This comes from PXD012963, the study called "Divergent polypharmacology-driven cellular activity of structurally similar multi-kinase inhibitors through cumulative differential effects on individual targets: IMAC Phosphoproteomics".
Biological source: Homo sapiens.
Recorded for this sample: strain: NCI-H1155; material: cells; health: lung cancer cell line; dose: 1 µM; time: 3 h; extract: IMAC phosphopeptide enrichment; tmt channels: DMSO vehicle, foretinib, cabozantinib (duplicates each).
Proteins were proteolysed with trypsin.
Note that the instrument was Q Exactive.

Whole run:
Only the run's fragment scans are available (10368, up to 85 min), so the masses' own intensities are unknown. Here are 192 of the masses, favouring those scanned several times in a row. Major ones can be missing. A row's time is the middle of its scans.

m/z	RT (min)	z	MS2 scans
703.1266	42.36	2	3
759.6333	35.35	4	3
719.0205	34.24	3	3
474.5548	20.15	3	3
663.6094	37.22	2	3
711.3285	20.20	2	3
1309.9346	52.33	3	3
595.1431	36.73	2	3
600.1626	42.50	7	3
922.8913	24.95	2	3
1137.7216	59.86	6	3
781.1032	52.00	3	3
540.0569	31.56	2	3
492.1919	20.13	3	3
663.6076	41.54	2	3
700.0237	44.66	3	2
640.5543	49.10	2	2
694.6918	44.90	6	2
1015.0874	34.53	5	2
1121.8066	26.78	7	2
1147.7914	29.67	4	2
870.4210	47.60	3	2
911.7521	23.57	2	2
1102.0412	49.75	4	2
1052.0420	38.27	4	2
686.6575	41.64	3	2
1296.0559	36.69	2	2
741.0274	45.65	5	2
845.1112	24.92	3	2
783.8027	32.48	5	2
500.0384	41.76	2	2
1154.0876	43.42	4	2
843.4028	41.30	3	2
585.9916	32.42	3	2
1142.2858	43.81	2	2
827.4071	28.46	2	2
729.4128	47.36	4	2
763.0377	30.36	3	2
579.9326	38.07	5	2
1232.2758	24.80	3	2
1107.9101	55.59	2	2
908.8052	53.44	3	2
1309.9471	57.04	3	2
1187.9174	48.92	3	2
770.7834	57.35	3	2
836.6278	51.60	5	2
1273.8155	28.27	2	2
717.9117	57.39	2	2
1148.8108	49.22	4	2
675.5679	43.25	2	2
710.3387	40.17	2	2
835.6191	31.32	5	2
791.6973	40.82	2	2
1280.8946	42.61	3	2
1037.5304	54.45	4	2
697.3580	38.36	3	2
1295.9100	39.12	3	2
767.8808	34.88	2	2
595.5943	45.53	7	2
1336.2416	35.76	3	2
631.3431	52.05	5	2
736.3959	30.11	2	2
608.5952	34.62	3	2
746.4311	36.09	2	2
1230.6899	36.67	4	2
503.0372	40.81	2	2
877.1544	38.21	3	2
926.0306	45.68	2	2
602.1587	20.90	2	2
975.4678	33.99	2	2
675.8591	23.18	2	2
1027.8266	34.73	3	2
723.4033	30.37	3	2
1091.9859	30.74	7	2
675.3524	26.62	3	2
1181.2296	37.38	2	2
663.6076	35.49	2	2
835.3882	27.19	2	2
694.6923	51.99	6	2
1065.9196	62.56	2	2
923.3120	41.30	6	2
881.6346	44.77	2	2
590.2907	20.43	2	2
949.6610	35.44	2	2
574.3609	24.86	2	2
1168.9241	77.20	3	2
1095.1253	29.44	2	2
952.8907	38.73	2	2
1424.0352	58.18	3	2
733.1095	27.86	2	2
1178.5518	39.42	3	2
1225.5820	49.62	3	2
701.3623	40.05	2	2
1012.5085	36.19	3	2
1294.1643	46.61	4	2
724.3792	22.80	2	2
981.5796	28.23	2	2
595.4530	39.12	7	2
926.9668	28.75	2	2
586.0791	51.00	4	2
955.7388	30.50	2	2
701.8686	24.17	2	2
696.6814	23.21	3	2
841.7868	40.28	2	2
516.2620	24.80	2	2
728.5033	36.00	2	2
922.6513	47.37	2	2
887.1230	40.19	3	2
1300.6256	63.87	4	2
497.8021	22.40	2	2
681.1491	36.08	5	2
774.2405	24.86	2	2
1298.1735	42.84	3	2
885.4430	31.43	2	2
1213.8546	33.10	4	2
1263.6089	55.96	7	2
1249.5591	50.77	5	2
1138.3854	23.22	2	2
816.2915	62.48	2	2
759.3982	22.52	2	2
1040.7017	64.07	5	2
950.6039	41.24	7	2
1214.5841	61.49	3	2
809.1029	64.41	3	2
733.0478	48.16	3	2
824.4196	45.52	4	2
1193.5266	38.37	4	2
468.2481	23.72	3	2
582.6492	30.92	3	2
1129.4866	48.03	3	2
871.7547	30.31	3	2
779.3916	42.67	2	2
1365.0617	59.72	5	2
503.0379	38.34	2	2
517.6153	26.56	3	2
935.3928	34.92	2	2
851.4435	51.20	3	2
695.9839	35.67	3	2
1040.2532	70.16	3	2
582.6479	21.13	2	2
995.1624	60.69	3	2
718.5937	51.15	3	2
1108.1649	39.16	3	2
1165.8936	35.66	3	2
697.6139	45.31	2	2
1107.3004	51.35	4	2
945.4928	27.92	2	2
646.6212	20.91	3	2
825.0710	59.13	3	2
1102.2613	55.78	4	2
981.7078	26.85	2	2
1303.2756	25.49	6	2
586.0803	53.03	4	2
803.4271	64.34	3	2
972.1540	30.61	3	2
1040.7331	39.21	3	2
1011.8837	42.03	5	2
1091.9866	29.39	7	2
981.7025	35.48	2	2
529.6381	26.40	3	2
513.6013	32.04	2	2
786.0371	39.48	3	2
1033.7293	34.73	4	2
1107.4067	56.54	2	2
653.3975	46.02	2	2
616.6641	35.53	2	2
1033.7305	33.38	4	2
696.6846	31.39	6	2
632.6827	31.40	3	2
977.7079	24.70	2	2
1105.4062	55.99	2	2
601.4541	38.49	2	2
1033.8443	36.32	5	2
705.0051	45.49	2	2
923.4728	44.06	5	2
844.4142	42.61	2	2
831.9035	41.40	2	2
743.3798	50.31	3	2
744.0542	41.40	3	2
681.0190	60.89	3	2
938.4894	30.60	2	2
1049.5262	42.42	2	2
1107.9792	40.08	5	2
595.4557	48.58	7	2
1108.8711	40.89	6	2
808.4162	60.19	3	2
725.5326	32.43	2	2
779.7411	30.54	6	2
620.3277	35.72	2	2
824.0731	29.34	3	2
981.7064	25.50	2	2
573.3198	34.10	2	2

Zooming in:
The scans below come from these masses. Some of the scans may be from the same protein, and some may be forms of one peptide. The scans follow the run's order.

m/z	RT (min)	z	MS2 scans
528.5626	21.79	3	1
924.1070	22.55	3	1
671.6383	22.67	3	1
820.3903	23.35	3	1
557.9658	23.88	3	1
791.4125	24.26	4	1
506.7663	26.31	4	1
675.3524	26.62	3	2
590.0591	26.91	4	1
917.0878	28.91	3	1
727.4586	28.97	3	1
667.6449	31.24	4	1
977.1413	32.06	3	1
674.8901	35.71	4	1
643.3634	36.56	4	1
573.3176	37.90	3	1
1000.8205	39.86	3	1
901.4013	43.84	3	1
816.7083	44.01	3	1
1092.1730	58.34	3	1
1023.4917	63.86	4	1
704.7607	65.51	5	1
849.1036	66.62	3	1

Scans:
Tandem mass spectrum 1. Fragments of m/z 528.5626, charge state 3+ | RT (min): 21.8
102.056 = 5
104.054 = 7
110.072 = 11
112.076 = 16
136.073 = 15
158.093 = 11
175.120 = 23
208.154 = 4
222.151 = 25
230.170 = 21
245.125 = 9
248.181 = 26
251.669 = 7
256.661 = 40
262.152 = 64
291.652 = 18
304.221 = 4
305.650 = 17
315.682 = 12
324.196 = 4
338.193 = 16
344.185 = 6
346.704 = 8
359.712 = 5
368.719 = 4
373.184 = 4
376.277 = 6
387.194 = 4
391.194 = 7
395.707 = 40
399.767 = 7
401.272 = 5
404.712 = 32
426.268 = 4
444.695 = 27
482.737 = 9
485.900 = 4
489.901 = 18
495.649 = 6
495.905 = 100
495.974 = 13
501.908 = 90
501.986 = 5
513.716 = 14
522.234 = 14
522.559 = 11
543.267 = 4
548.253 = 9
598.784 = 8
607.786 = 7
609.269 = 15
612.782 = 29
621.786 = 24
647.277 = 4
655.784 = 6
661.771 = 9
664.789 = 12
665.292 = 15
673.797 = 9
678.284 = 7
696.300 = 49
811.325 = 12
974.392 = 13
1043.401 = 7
Annotated peaks:
495.91,p-H3PO4(3+)
262.15,y2
696.30,y6
395.71,b5-H3PO4(2+)
256.66,b3-H3PO4(2+)
612.78,b9-H3PO4(2+)
444.70,b5(2+)
222.15,b2(2+)
175.12,y1
230.17,cleaved tag
305.65,b3(2+)
338.19,b4-H3PO4(2+)
609.27,y5
522.23,y4
974.39,y8
811.33,y7
158.09,y1-NH3
522.56,p-H2O(3+)
661.77,b9(2+)
482.74,b7-H3PO4(2+)
245.13,y2-NH3
391.19,y3
678.28,y6-H2O
104.05,imm. M
102.06,imm. E
426.27,b2-NH3
373.18,y3-H2O
Top hit: [TMT6plex]-GRS[Phospho]YDSSMESR
Est. probability: 99%

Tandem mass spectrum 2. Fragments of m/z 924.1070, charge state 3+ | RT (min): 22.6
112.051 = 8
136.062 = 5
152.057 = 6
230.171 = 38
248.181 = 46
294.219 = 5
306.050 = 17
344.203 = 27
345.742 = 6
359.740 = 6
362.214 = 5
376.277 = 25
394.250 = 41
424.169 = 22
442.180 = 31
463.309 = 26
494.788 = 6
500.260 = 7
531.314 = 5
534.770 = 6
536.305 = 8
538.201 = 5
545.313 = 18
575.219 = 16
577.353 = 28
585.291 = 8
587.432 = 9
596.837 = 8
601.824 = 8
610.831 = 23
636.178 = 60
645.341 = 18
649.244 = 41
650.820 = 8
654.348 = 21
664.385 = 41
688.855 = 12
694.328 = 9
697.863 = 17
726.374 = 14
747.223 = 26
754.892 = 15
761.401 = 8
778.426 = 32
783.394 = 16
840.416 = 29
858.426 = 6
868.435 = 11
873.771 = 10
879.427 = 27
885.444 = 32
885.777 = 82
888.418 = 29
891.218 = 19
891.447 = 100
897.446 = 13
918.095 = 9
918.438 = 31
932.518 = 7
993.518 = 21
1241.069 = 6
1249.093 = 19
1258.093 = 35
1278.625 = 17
Annotated peaks:
891.45,p-H3PO4(3+)
394.25,b3-H3PO4(2+)
664.39,y4
230.17,cleaved tag
778.43,y5
918.44,p-NH3(3+)
840.42,b14-H3PO4(2+)
577.35,y3
463.31,y2
376.28,y1
610.83,b8-H3PO4(2+)
654.35,b9-H3PO4(2+)
993.52,y7
545.31,b7-H3PO4(2+)
1278.63,y11
697.86,b10-H3PO4(2+)
783.39,b13-H3PO4(2+)
754.89,b12-H3PO4(2+)
726.37,b11-H3PO4(2+)
868.44,b3-NH3
694.33,b9-H2O(2+)
587.43,b1
761.40,y5-NH3
585.29,b7-H2O(2+)
650.82,b8-H2O(2+)
500.26,b5(2+)
534.77,b6-H2O(2+)
494.79,b6-H3PO4(2+)
359.74,b2(2+)
294.22,b1(2+)
Top hit: [TMT6plex]-K[TMT6plex]MS[Phospho]GGSTMSSGGGNTNNSNSK[TMT6plex]
Est. probability: 95%

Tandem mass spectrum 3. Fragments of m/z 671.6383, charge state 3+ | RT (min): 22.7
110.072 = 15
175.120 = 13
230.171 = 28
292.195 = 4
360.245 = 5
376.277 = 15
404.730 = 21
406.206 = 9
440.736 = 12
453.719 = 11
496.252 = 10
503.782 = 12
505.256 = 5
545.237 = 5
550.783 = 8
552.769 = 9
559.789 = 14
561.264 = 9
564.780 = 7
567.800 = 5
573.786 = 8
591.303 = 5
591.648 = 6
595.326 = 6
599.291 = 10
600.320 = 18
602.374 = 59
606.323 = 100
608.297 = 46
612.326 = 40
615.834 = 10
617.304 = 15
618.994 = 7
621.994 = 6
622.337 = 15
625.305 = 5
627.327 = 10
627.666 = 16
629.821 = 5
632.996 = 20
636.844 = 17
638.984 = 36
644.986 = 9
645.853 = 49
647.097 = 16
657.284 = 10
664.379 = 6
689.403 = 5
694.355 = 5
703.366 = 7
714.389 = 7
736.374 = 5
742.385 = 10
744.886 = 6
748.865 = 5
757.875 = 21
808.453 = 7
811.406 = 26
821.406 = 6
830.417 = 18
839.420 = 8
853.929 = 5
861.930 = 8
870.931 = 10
Annotated peaks:
602.37,y3
638.98,p-H3PO4(3+)
230.17,cleaved tag
811.41,b6-H3PO4
404.73,y5-H3PO4(2+)
110.07,imm. H
376.28,y1
503.78,y7-H3PO4(2+)
453.72,y5(2+)
657.28,b10-H3PO4(2+)
742.39,b5
552.77,y7(2+)
406.21,b6-H3PO4(2+)
573.79,b9-H3PO4(2+)
808.45,y5-H3PO4
714.39,a5
505.26,b8-H3PO4(2+)
545.24,b8-H2O(2+)
Top hit: [TMT6plex]-FNGGHS[Phospho]PTHS[Phospho]PEK[TMT6plex]
Est. probability: 99%

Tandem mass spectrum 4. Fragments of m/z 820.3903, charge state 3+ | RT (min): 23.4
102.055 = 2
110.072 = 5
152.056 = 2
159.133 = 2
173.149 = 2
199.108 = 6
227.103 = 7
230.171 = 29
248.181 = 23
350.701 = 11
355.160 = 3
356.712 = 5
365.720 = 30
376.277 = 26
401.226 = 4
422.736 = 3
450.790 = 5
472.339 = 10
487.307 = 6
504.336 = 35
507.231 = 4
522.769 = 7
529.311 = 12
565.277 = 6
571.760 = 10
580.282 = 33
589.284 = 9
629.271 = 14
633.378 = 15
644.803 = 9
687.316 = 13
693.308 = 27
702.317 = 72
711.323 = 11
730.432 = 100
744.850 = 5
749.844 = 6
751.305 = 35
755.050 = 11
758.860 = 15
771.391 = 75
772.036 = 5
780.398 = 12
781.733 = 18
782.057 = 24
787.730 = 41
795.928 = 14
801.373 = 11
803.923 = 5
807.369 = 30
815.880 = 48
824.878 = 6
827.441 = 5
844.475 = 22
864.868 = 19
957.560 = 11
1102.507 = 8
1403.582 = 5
Annotated peaks:
730.43,y4
702.32,b11-H3PO4(2+)
815.88,b13-H3PO4(2+)
751.31,b11(2+)
504.34,y2
580.28,b9-H3PO4(2+)
365.72,y4(2+)
230.17,cleaved tag
376.28,y1
844.48,y5
864.87,b13(2+)
758.86,b12-H3PO4(2+)
633.38,y3
629.27,b9(2+)
957.56,y6
350.70,b5-H3PO4(2+)
571.76,b8(2+)
644.80,b10-H3PO4(2+)
522.77,b8-H3PO4(2+)
227.10,internal PE
487.31,y2-NH3
199.11,internal PE-CO
356.71,y4-H2O(2+)
827.44,y5-NH3
401.23,b6-H3PO4(2+)
507.23,b7(2+)
355.16,internal PEQ
102.06,imm. E
Top hit: [TMT6plex]-GRTSS[Phospho]TNEDEDLNPEQK[TMT6plex] with an M+1 precursor
Est. probability: 60%
Other contenders: [TMT6plex]-GRTS[Phospho]STNEDEDLNPEQK[TMT6plex] with an M+1 precursor, 30%; [TMT6plex]-GRT[Phospho]SSTNEDEDLNPEQK[TMT6plex] with an M+1 precursor, 5%

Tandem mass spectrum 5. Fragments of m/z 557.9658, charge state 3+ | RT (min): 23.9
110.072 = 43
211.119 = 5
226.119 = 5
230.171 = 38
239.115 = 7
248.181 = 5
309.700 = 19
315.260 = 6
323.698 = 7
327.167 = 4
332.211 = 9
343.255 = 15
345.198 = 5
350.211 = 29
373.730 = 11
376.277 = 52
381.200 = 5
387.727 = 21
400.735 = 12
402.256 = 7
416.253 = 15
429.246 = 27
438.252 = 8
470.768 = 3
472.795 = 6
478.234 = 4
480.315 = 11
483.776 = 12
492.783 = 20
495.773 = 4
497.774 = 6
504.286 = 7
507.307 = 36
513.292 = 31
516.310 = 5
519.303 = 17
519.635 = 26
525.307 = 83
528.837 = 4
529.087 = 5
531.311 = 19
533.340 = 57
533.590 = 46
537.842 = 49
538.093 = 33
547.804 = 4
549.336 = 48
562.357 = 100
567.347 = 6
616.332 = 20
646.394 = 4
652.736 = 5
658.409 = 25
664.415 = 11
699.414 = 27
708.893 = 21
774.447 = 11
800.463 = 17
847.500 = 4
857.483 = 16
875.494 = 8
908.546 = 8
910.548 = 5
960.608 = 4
Annotated peaks:
562.36,y2
525.31,p-H3PO4(3+)
376.28,y1
549.34,b3-H3PO4
110.07,imm. H
230.17,cleaved tag
513.29,y6(2+)
350.21,y3(2+)
699.41,y3
387.73,b5-H3PO4(2+)
616.33,y8-H3PO4(2+)
800.46,y4
343.26,b1
400.74,y4(2+)
774.45,b5-H3PO4
480.32,b2
438.25,b6-H3PO4(2+)
875.49,b6-H3PO4
323.70,b4-H3PO4(2+)
239.12,internal TH
504.29,y6-H2O(2+)
315.26,a1
226.12,internal PQ
211.12,internal TH-CO
646.39,b4-H3PO4
478.23,b6-H2O(2+)
547.80,y7-H3PO4(2+)
327.17,internal PQT
Top hit: [TMT6plex]-LHS[Phospho]PQTHWK[TMT6plex]
Est. probability: 99%

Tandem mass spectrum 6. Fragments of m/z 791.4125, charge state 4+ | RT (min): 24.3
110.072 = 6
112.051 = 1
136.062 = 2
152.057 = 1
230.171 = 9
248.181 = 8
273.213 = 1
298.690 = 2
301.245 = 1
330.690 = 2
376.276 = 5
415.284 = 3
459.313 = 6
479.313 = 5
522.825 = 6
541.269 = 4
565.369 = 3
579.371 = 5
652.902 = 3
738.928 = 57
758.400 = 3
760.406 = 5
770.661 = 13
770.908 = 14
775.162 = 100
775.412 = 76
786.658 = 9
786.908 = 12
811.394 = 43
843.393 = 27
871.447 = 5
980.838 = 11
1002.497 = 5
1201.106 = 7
Annotated peaks:
775.16,p-CH4SO(4+)
775.41,p-CH4SO(4+) 13C
738.93,b9(2+)
811.39,y11-CH4SO(2+)
843.39,y11(2+)
786.91,p-NH3(4+)
786.66,p-H2O(4+)
230.17,cleaved tag
1201.11,b16(2+)
110.07,imm. H
459.31,y2-CH4SO
522.83,b5(2+)
479.31,b4(2+)
376.28,y1
579.37,b6(2+)
415.28,b3(2+)
652.90,b7(2+)
298.69,y3-CH4SO(2+)
330.69,y3(2+)
Top hit: [TMT6plex]-LK[TMT6plex]EQSIFGDHRDEEEETHM[Oxidation]K[TMT6plex] with an M+1 precursor
Est. probability: 90%

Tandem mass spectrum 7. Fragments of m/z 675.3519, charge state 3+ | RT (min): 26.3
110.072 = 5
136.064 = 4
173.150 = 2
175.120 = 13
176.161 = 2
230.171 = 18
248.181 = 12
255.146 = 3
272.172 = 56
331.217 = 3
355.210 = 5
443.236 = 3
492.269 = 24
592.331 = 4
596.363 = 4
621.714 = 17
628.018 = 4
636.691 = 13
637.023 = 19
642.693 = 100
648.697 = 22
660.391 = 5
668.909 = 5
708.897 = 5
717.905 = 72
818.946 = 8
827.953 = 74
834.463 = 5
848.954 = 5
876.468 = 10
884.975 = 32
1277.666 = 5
Annotated peaks:
642.69,p-H3PO4(3+)
827.95,b10-H3PO4(2+)
717.91,b8(2+)
272.17,y2
492.27,y4-H3PO4
230.17,cleaved tag
175.12,y1
834.46,b5
660.39,b7(2+)
708.90,b8-H2O(2+)
355.21,y3-H3PO4
110.07,imm. H
596.36,b6(2+)
592.33,b3
255.15,y2-NH3
331.22,b1
Top hit: [TMT6plex]-TFNLEK[TMT6plex]QN[Deamidated]HT[Phospho]PR
Est. probability: 90%

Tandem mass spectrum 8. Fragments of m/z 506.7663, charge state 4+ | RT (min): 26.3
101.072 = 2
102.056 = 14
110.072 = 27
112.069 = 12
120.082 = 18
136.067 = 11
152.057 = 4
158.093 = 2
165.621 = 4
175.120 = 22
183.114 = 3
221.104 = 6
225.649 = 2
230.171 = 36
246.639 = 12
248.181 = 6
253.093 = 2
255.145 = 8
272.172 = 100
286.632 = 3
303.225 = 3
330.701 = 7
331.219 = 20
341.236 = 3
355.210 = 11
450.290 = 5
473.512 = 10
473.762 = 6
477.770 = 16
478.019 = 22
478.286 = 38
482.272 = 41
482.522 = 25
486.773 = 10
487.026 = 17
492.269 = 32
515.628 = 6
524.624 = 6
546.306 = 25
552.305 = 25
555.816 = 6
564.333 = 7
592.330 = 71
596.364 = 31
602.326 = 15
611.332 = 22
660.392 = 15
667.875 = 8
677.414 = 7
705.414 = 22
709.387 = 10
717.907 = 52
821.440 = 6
The same neutral mass as scan 7, at another charge and at about the same time. Recurring here: that scan's b1, b3, b6(2+), b7(2+), b8(2+), y1 and y2.
Annotated peaks:
272.17,y2
592.33,b3
717.91,b8(2+)
482.27,p-H3PO4(4+)
478.29,b2
230.17,cleaved tag
492.27,y4-H3PO4
596.36,b6(2+)
110.07,imm. H
482.52,p-H3PO4(4+) 13C
611.33,y8-H3PO4(2+)
175.12,y1
705.41,b4
331.22,b1
120.08,imm. F
660.39,b7(2+)
102.06,imm. E
246.64,y4-H3PO4(2+)
355.21,y3-H3PO4
709.39,b8-NH3(2+)
667.88,y9-H3PO4(2+)
255.15,y2-NH3
564.33,a3
524.62,b9(3+)
450.29,a2
303.23,a1
253.09,internal N[Deamidated]H
158.09,y1-NH3
101.07,imm. Q
Top hit: [TMT6plex]-TFNLEK[TMT6plex]QN[Deamidated]HT[Phospho]PR
Est. probability: 85%

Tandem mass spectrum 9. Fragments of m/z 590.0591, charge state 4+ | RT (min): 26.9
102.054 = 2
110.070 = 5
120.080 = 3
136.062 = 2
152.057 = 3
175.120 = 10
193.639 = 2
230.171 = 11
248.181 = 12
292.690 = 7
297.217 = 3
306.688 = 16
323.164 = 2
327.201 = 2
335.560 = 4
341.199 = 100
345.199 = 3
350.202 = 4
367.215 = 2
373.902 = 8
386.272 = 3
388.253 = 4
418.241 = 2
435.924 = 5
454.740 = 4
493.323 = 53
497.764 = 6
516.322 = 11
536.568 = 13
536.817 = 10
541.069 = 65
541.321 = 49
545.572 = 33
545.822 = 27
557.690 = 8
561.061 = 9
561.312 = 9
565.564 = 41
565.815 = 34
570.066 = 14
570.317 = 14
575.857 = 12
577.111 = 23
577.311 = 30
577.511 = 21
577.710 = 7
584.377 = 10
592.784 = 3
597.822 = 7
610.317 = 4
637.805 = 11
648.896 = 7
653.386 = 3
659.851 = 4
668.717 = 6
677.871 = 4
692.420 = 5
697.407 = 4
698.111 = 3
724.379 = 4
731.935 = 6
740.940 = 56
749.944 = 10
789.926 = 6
Annotated peaks:
341.20,b4-H3PO4(2+)
740.94,y12-H3PO4(2+)
493.32,y7(2+)
565.56,p-H3PO4(4+)
565.82,p-H3PO4(4+) 13C
306.69,b3(2+)
637.81,b9-H3PO4(2+)
230.17,cleaved tag
584.38,a3
175.12,y1
648.90,y10-H3PO4(2+)
497.76,b7-H3PO4(2+)
789.93,y12(2+)
388.25,y5(2+)
386.27,b1
418.24,y4
102.05,imm. E
193.64,b1(2+)
Top hit: [TMT6plex]-RPES[Phospho]PSEIS[Phospho]PIK[TMT6plex]GSVR
Est. probability: 98%

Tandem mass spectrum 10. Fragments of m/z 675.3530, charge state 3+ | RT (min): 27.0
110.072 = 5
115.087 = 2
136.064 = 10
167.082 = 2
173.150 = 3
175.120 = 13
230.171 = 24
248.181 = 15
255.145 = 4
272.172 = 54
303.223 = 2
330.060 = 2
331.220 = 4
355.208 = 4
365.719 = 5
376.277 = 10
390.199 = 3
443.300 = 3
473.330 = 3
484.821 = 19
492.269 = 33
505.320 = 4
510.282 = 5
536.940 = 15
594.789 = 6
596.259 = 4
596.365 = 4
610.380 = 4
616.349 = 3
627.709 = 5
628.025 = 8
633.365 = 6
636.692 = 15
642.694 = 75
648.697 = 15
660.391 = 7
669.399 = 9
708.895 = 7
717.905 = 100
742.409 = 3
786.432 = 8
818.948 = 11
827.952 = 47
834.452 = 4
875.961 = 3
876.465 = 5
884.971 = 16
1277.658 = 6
The same neutral mass as scan 8, in a different charge state. Recurring here: that scan's b1, b6(2+), b7(2+), b8(2+), y1 and y2.
Annotated peaks:
717.91,b8(2+)
642.69,p-H3PO4(3+)
272.17,y2
827.95,b10-H3PO4(2+)
492.27,y4-H3PO4
230.17,cleaved tag
175.12,y1
786.43,b9(2+)
660.39,b7(2+)
708.90,b8-H2O(2+)
876.47,b11-H3PO4(2+)
110.07,imm. H
331.22,b1
596.37,b6(2+)
834.45,b5
355.21,y3-H3PO4
255.15,y2-NH3
303.22,a1
Top hit: [TMT6plex]-TFNLEK[TMT6plex]QN[Deamidated]HT[Phospho]PR
Est. probability: 85%

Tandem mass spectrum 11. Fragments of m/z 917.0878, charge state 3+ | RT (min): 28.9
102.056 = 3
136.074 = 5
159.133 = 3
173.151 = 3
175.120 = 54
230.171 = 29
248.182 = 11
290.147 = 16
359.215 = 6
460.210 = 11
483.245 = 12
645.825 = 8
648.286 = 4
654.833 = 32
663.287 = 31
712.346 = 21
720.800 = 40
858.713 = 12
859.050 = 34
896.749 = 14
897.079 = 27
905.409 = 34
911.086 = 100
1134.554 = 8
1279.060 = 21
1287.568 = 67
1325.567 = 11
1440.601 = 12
Annotated peaks:
911.09,p-NH3(3+)
1287.57,b18(2+)
175.12,y1
720.80,b9(2+)
654.83,y10(2+)
663.29,b8(2+)
230.17,cleaved tag
712.35,y11(2+)
1279.06,b18-NH3(2+)
290.15,y2
1440.60,b9
483.25,y7(2+)
460.21,b5(2+)
1325.57,b8
645.83,y10-H2O(2+)
359.22,b1
136.07,imm. Y
648.29,b3
102.06,imm. E
Top hit: [TMT6plex]-EC[Carbamidomethyl]ERDYQDDTLELYNREDR with an M+1 precursor
Est. probability: 90%

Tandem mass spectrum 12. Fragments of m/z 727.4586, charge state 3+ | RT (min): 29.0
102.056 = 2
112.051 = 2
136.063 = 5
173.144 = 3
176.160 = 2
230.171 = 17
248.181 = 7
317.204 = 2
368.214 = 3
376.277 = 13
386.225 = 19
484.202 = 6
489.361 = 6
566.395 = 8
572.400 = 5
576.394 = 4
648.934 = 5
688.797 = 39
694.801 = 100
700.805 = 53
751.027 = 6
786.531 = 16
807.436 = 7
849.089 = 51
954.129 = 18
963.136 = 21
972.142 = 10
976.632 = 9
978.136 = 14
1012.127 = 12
Annotated peaks:
694.80,p-H3PO4(3+)
849.09,y9(2+)
386.23,b2-H3PO4
230.17,cleaved tag
786.53,y5
376.28,y1
566.40,y9(3+)
484.20,b2
489.36,y2
751.03,y7(2+)
648.93,b6-H3PO4(2+)
572.40,y6(2+)
317.20,b1
Top hit: [TMT6plex]-SS[Phospho]PVK[TMT6plex]K[TMT6plex]PSLLK[TMT6plex]
Est. probability: 98%

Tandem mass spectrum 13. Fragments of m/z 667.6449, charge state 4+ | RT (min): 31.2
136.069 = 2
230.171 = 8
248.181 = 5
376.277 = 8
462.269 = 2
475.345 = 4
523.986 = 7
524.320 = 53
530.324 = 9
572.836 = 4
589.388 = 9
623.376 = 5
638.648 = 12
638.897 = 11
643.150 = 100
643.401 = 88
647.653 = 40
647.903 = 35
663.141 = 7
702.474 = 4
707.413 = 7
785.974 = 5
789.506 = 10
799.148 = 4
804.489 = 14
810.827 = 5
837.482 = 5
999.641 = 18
Annotated peaks:
643.15,p-H3PO4(4+)
643.40,p-H3PO4(4+) 13C
999.64,y7
789.51,y5
589.39,y3
230.17,cleaved tag
376.28,y1
663.14,p-H2O(4+)
785.97,b8-H3PO4(2+)
702.47,y4
572.84,b6(2+)
475.35,y2
Top hit: [TMT6plex]-EVK[TMT6plex]AEEK[TMT6plex]S[Phospho]PISINVK[TMT6plex]
Est. probability: 99%

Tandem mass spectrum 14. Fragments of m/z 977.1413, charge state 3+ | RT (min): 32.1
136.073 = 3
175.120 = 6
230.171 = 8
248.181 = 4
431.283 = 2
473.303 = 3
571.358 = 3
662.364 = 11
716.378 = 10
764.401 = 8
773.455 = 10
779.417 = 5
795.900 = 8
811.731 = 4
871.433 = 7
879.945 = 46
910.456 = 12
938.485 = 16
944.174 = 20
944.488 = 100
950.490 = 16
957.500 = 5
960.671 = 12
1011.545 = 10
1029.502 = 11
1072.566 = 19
Annotated peaks:
879.95,b13-H3PO4(2+)
1072.57,y10
910.46,y16-H3PO4(2+)
1029.50,b16-H3PO4(2+)
1011.55,b7
773.46,y7
230.17,cleaved tag
795.90,b11(2+)
764.40,y14-H3PO4(2+)
175.12,y1
957.50,y9-H2O
473.30,b2
571.36,y5
Top hit: [TMT6plex]-SRPTPQDYEMRVS[Phospho]PSDTTPLVSR with an M+1 precursor
Est. probability: 90%

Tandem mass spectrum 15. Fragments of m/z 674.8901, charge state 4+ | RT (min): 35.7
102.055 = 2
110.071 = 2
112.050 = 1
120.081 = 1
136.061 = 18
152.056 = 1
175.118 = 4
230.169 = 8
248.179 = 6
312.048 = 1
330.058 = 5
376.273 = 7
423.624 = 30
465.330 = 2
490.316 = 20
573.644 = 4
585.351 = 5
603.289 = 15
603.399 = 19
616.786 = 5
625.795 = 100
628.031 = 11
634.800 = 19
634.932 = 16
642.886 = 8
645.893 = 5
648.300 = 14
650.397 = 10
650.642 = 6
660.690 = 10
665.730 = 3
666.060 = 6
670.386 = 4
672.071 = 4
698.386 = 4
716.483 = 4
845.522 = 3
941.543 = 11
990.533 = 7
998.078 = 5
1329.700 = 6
Annotated peaks:
490.32,y2
603.40,y3
634.93,b6-H3PO4(2+)
941.54,b11-H3PO4(2+)
660.69,b11(3+)
230.17,cleaved tag
376.27,y1
990.53,b11(2+)
1329.70,y9
998.08,b12-H3PO4(2+)
716.48,y4
698.39,b12(3+)
670.39,p-NH3(4+)
845.52,y5
102.06,imm. E
Top hit: [TMT6plex]-K[TMT6plex]GAK[TMT6plex]LT[Phospho]PEEEEILNK[TMT6plex] with an M+1 precursor
Est. probability: 90%

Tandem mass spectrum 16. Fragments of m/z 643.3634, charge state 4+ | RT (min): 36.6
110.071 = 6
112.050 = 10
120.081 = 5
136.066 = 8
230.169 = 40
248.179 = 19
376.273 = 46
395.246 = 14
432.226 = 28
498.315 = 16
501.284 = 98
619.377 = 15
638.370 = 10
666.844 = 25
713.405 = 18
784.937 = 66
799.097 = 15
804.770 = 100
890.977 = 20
Annotated peaks:
501.28,b5(2+)
784.94,y9(2+)
376.27,y1
230.17,cleaved tag
432.23,b2
666.84,b8(2+)
890.98,y11(2+)
713.41,y12(3+)
498.32,y4(2+)
619.38,y6(2+)
395.25,b3(2+)
638.37,y3
120.08,imm. F
Top hit: [TMT6plex]-SDK[TMT6plex]PDMAEIEK[TMT6plex]FDK[TMT6plex] with an M+1 precursor
Est. probability: 99%

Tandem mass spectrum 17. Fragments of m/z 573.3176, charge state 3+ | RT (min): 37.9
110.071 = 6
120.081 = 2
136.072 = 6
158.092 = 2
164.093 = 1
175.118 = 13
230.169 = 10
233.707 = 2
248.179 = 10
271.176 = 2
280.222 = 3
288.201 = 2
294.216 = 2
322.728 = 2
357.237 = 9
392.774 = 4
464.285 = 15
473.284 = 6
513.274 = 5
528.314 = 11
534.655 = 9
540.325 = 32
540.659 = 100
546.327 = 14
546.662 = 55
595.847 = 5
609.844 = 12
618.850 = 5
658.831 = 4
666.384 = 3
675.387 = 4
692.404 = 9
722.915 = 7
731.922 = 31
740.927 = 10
Annotated peaks:
540.66,p-H3PO4(3+) 13C
540.33,p-H3PO4(3+)
464.29,b5-H3PO4(2+)
175.12,y1
609.84,b7-H3PO4(2+)
528.31,b6-H3PO4(2+)
230.17,cleaved tag
357.24,b3-H3PO4(2+)
692.40,y5
513.27,b5(2+)
675.39,y5-NH3
658.83,b7(2+)
666.38,b8-H3PO4(2+)
158.09,y1-NH3
271.18,y2-NH3
322.73,b2(2+)
288.20,y2
294.22,b1(2+)
Top hit: [TMT6plex]-K[TMT6plex]GS[Phospho]VDQYLLR with an M+1 precursor
Est. probability: 99%

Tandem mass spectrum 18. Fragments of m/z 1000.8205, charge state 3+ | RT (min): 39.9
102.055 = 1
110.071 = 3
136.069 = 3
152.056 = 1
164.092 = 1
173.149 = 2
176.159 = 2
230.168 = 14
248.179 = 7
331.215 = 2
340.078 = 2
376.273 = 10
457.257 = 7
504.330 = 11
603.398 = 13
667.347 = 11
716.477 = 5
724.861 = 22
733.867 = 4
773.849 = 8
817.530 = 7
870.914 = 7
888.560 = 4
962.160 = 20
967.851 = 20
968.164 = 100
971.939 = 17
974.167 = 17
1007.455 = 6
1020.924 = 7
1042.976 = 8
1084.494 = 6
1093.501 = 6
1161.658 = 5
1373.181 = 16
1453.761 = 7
Annotated peaks:
724.86,b10-H3PO4(2+)
971.94,b14-H3PO4(2+)
230.17,cleaved tag
603.40,y3
667.35,b9-H3PO4(2+)
504.33,y2
376.27,y1
1042.98,b16-H3PO4(2+)
773.85,b10(2+)
817.53,y5
1453.76,y11
870.91,b12-H3PO4(2+)
1020.92,b14(2+)
457.26,b3-H3PO4
1007.46,b15-H3PO4(2+)
1093.50,b17-H3PO4(2+)
716.48,y4
1161.66,y9
888.56,y6
331.22,b1
102.06,imm. E
Top hit: [TMT6plex]-TGS[Phospho]TSSK[TMT6plex]EDDYESDAATIVQK[TMT6plex] with an M+1 precursor
Est. probability: 75%
Other contenders: [TMT6plex]-TGSTS[Phospho]SK[TMT6plex]EDDYESDAATIVQK[TMT6plex] with an M+1 precursor, 10%; [TMT6plex]-TGSTSS[Phospho]K[TMT6plex]EDDYESDAATIVQK[TMT6plex] with an M+1 precursor, 5%

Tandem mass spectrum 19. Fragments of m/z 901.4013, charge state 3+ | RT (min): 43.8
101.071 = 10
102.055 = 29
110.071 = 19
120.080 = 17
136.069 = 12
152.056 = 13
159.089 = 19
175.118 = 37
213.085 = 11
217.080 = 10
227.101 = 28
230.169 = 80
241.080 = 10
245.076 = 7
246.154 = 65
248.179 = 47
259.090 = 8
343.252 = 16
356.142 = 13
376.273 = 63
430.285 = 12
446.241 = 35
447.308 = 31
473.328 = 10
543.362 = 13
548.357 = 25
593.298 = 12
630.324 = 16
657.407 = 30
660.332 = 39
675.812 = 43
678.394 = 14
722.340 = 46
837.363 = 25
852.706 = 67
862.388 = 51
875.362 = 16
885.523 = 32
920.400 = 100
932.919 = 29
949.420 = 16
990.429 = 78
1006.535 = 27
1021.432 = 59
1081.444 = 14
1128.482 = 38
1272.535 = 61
Annotated peaks:
920.40,y15(2+)
230.17,cleaved tag
990.43,b15(2+)
246.15,y2
1021.43,y17(2+)
862.39,b6
722.34,y6
675.81,y11(2+)
660.33,b4
1128.48,y19(2+)
175.12,y1
446.24,b2
932.92,b14(2+)
102.06,imm. E
837.36,y7
159.09,imm. W
120.08,imm. F
949.42,b7
1081.44,y9
593.30,y5
217.08,internal SE
245.08,internal ED
Top hit: [TMT6plex]-TDVDSDSWSEIREDDEAFEAR with an M+1 precursor
Est. probability: 99%

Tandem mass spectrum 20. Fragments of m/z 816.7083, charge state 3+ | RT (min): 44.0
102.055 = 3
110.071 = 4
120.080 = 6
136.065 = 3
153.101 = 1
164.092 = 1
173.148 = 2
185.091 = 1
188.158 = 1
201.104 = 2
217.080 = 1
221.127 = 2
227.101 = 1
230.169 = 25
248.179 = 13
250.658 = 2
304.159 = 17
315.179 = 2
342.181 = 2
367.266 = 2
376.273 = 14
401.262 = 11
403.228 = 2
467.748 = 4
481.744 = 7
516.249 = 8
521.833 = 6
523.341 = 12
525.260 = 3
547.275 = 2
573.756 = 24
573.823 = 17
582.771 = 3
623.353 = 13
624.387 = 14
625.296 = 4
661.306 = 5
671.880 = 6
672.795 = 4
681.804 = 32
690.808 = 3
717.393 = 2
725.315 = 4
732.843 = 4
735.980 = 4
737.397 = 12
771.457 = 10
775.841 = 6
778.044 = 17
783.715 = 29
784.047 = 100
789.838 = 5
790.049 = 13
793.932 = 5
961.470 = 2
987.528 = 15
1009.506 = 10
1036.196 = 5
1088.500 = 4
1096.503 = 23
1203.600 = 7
Annotated peaks:
784.05,p-H3PO4(3+) 13C
681.80,b11-H3PO4(2+)
783.72,p-H3PO4(3+)
230.17,cleaved tag
987.53,y6
624.39,y3
376.27,y1
523.34,y2
771.46,y4
481.74,b7(2+)
1203.60,y8
120.08,imm. F
789.84,b13-H3PO4(2+)
725.32,b12-H3PO4(2+)
102.06,imm. E
315.18,b4(2+)
250.66,b3(2+)
Top hit: [TMT6plex]-GGREGFES[Phospho]DTDSEFTFK[TMT6plex] with an M+1 precursor
Est. probability: 65%
Other contenders: [TMT6plex]-GGREGFESDT[Phospho]DSEFTFK[TMT6plex] with an M+1 precursor, 30%

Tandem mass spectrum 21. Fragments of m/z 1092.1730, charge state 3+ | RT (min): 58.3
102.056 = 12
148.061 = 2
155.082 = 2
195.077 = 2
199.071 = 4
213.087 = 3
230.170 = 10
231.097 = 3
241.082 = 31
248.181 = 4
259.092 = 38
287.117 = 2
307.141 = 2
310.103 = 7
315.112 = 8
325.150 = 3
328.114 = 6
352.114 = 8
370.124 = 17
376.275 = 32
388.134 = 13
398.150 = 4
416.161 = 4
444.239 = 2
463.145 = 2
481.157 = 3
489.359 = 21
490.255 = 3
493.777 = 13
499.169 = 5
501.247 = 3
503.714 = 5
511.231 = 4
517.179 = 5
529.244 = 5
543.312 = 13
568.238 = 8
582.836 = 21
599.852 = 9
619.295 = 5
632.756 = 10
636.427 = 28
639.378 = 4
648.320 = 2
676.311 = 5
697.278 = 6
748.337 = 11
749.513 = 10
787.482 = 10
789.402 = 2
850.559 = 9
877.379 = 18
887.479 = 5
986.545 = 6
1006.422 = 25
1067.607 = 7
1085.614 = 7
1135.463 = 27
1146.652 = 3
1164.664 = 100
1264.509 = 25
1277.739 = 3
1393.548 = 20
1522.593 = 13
Annotated peaks:
1164.66,y8
259.09,internal EE
376.28,y1
241.08,internal EE-H2O
636.43,y3
1135.46,b7
1006.42,b6
1264.51,b8
582.84,y8(2+)
489.36,y2
1393.55,b9
877.38,b5
370.12,internal EEE-H2O
1522.59,b10
388.13,internal EEE
102.06,imm. E
748.34,b4
230.17,cleaved tag
749.51,y4
850.56,y5
315.11,internal PGC[Carbamidomethyl]
1067.61,y7
517.18,internal EEEE
676.31,internal PGC[Carbamidomethyl]TLF
529.24,internal PGC[Carbamidomethyl]TL
619.30,b3
639.38,y9(2+)
416.16,internal PGC[Carbamidomethyl]T
1146.65,y8-H2O
1277.74,y9
490.26,b2
231.10,internal EE-CO
155.08,internal PG
Top hit: [TMT6plex]-MEEEEEEEEEEEESLPGC[Carbamidomethyl]TLFIK[TMT6plex] with an M+1 precursor
Est. probability: 99%

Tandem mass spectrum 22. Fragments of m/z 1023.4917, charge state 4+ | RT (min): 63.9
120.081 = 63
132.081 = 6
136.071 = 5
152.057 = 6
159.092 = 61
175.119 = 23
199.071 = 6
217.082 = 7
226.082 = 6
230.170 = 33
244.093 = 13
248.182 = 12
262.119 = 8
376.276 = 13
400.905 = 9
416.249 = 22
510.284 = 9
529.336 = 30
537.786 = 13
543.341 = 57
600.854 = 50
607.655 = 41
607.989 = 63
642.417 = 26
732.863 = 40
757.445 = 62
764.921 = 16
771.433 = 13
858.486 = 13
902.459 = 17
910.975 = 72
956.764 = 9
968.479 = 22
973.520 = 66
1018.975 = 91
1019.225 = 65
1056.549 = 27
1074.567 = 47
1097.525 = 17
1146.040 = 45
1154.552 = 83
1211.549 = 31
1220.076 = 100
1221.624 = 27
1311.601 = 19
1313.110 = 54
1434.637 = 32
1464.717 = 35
Annotated peaks:
1220.08,y18(2+)
1154.55,y17(2+)
910.98,y13(2+)
973.52,b6
120.08,imm. F
607.99,y13(3+) 13C
757.45,b4
159.09,imm. W
543.34,y7(2+)
1313.11,y19(2+)
600.85,y8(2+)
1074.57,b7
1146.04,y17-NH3(2+)
607.66,y13(3+)
1464.72,b10
230.17,cleaved tag
1434.64,y21(2+)
1211.55,y18-NH3(2+)
529.34,b2
1221.62,b8
1056.55,b7-H2O
642.42,b3
175.12,y1
416.25,b1
968.48,y14(2+)
1097.53,y16(2+)
902.46,y13-NH3(2+)
764.92,y11(2+)
858.49,b5
244.09,internal NE
400.91,y8(3+)
956.76,y21(3+)
510.28,y11(3+)
262.12,internal FN
217.08,internal DT
199.07,internal DT-H2O
226.08,internal NE-H2O
Top hit: [TMT6plex]-WILDTDTFNEWMNEEDYEVNDDK[TMT6plex]NPVSRR with an M+2 precursor
Est. probability: 98%

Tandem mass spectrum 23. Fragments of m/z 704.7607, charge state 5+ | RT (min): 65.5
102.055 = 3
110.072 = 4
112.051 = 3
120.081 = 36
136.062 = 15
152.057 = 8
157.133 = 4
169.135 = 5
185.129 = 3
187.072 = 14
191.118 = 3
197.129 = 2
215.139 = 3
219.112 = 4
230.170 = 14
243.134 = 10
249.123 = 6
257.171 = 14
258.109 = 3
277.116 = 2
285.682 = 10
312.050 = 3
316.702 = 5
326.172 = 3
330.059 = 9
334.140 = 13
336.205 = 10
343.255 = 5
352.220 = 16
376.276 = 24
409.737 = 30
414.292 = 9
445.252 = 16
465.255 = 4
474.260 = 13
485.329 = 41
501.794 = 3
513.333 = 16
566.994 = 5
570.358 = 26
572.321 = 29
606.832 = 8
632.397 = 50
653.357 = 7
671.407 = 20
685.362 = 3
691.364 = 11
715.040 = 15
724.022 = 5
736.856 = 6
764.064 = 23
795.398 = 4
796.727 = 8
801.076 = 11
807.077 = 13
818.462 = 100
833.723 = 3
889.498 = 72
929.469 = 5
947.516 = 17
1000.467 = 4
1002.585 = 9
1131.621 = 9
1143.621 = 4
Annotated peaks:
818.46,b6
889.50,b7
632.40,b4
485.33,b3
120.08,imm. F
409.74,y5(2+)
572.32,y8(2+)
570.36,y3
376.28,y1
671.41,y4
947.52,y6
513.33,y2
257.17,y2(2+)
230.17,cleaved tag
187.07,internal AD
334.14,internal FAD
474.26,y6(2+)
243.13,internal LE
336.21,y4(2+)
285.68,y3(2+)
1131.62,b9
414.29,b2
1002.59,b8
796.73,y16(3+)
606.83,y9-H3PO4(2+)
249.12,internal FT
169.14,internal PV-CO
724.02,y14(3+)
343.26,b1
157.13,internal AL-CO
465.26,y6-H2O(2+)
110.07,imm. H
219.11,internal AF
215.14,internal LE-CO
326.17,internal PVE
102.06,imm. E
191.12,internal AF-CO
258.11,internal ADA
185.13,internal AL
197.13,internal PV
277.12,internal EF
Top hit: [TMT6plex]-LAAFADALEFADEEK[TMT6plex]ES[Phospho]PVEFTGHK[TMT6plex] with an M+1 precursor
Est. probability: 99%

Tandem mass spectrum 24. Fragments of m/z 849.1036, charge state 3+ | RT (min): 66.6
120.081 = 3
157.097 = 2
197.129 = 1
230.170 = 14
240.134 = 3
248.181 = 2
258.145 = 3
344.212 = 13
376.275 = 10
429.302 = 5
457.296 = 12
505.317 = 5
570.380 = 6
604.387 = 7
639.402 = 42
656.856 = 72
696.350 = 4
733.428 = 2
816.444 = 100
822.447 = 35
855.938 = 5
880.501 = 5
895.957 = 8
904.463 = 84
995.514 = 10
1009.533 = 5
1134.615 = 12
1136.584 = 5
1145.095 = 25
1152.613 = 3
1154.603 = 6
Annotated peaks:
904.46,y12(2+)
656.86,y8(2+)
639.40,b4-H3PO4
230.17,cleaved tag
344.21,b1
457.30,b2
1134.62,b8-H3PO4
376.28,y1
995.51,y14-H3PO4(2+)
895.96,y12-NH3(2+)
604.39,y3
570.38,b3
429.30,a2
855.94,y11(2+)
1009.53,y6
880.50,y5
505.32,y2
120.08,imm. F
733.43,y4
Top hit: [TMT6plex]-NIIS[Phospho]PPWDFREFEVEK[TMT6plex] with an M+1 precursor
Est. probability: 99%

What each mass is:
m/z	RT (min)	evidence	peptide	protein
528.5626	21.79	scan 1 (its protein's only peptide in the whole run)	[TMT6plex]-GRS[Phospho]YDSSMESR	CWC22 (rests on one peptide)
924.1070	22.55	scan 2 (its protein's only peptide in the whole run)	[TMT6plex]-K[TMT6plex]MS[Phospho]GGSTMSSGGGNTNNSNSK[TMT6plex]	LDB1 (rests on one peptide)
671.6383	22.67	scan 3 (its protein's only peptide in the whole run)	[TMT6plex]-FNGGHS[Phospho]PTHS[Phospho]PEK[TMT6plex]	CD2AP (rests on one peptide)
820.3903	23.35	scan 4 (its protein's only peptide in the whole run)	[TMT6plex]-GRTSS[Phospho]TNEDEDLNPEQK[TMT6plex] with an M+1 precursor (site uncertain)	TCF12 (rests on one peptide)
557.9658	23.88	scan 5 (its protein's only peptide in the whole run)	[TMT6plex]-LHS[Phospho]PQTHWK[TMT6plex]	ANKZF1 (rests on one peptide)
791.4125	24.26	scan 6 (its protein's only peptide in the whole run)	[TMT6plex]-LK[TMT6plex]EQSIFGDHRDEEEETHM[Oxidation]K[TMT6plex] with an M+1 precursor	DBN1 (rests on one peptide)
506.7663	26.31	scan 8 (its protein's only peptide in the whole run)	[TMT6plex]-TFNLEK[TMT6plex]QN[Deamidated]HT[Phospho]PR	NONO (rests on one peptide)
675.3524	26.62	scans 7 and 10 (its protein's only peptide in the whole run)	[TMT6plex]-TFNLEK[TMT6plex]QN[Deamidated]HT[Phospho]PR	NONO (rests on one peptide)
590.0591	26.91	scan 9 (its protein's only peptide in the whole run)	[TMT6plex]-RPES[Phospho]PSEIS[Phospho]PIK[TMT6plex]GSVR	WAPL (rests on one peptide)
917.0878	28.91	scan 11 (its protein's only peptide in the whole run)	[TMT6plex]-EC[Carbamidomethyl]ERDYQDDTLELYNREDR with an M+1 precursor	YLPM1 (rests on one peptide)
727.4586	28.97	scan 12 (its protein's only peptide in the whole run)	[TMT6plex]-SS[Phospho]PVK[TMT6plex]K[TMT6plex]PSLLK[TMT6plex]	MCM3AP (rests on one peptide)
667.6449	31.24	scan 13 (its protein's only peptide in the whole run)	[TMT6plex]-EVK[TMT6plex]AEEK[TMT6plex]S[Phospho]PISINVK[TMT6plex]	CCNL1 (rests on one peptide)
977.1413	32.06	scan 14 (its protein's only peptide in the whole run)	[TMT6plex]-SRPTPQDYEMRVS[Phospho]PSDTTPLVSR with an M+1 precursor	CHD8 (rests on one peptide)
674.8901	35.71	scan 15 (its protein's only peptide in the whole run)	[TMT6plex]-K[TMT6plex]GAK[TMT6plex]LT[Phospho]PEEEEILNK[TMT6plex] with an M+1 precursor	RPS8 (rests on one peptide)
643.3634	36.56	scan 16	[TMT6plex]-SDK[TMT6plex]PDMAEIEK[TMT6plex]FDK[TMT6plex] with an M+1 precursor	TMSB4X
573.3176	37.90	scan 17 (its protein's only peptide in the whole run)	[TMT6plex]-K[TMT6plex]GS[Phospho]VDQYLLR with an M+1 precursor	RNF169 (rests on one peptide)
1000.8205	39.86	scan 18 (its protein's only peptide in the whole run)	[TMT6plex]-TGS[Phospho]TSSK[TMT6plex]EDDYESDAATIVQK[TMT6plex] with an M+1 precursor (site uncertain)	UBR4 (rests on one peptide)
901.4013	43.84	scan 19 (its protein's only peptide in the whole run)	[TMT6plex]-TDVDSDSWSEIREDDEAFEAR with an M+1 precursor	ANK2 (rests on one peptide)
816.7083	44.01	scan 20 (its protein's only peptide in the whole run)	[TMT6plex]-GGREGFES[Phospho]DTDSEFTFK[TMT6plex] with an M+1 precursor (site uncertain)	LMO7 (rests on one peptide)
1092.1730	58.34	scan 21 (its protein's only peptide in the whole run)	[TMT6plex]-MEEEEEEEEEEEESLPGC[Carbamidomethyl]TLFIK[TMT6plex] with an M+1 precursor	RBM19 (rests on one peptide)
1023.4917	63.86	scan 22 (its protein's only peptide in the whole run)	[TMT6plex]-WILDTDTFNEWMNEEDYEVNDDK[TMT6plex]NPVSRR with an M+2 precursor	SMARCC2 (rests on one peptide)
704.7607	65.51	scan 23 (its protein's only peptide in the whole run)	[TMT6plex]-LAAFADALEFADEEK[TMT6plex]ES[Phospho]PVEFTGHK[TMT6plex] with an M+1 precursor	NOL9 (rests on one peptide)
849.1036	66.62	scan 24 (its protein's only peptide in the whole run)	[TMT6plex]-NIIS[Phospho]PPWDFREFEVEK[TMT6plex] with an M+1 precursor	CDC16 (rests on one peptide)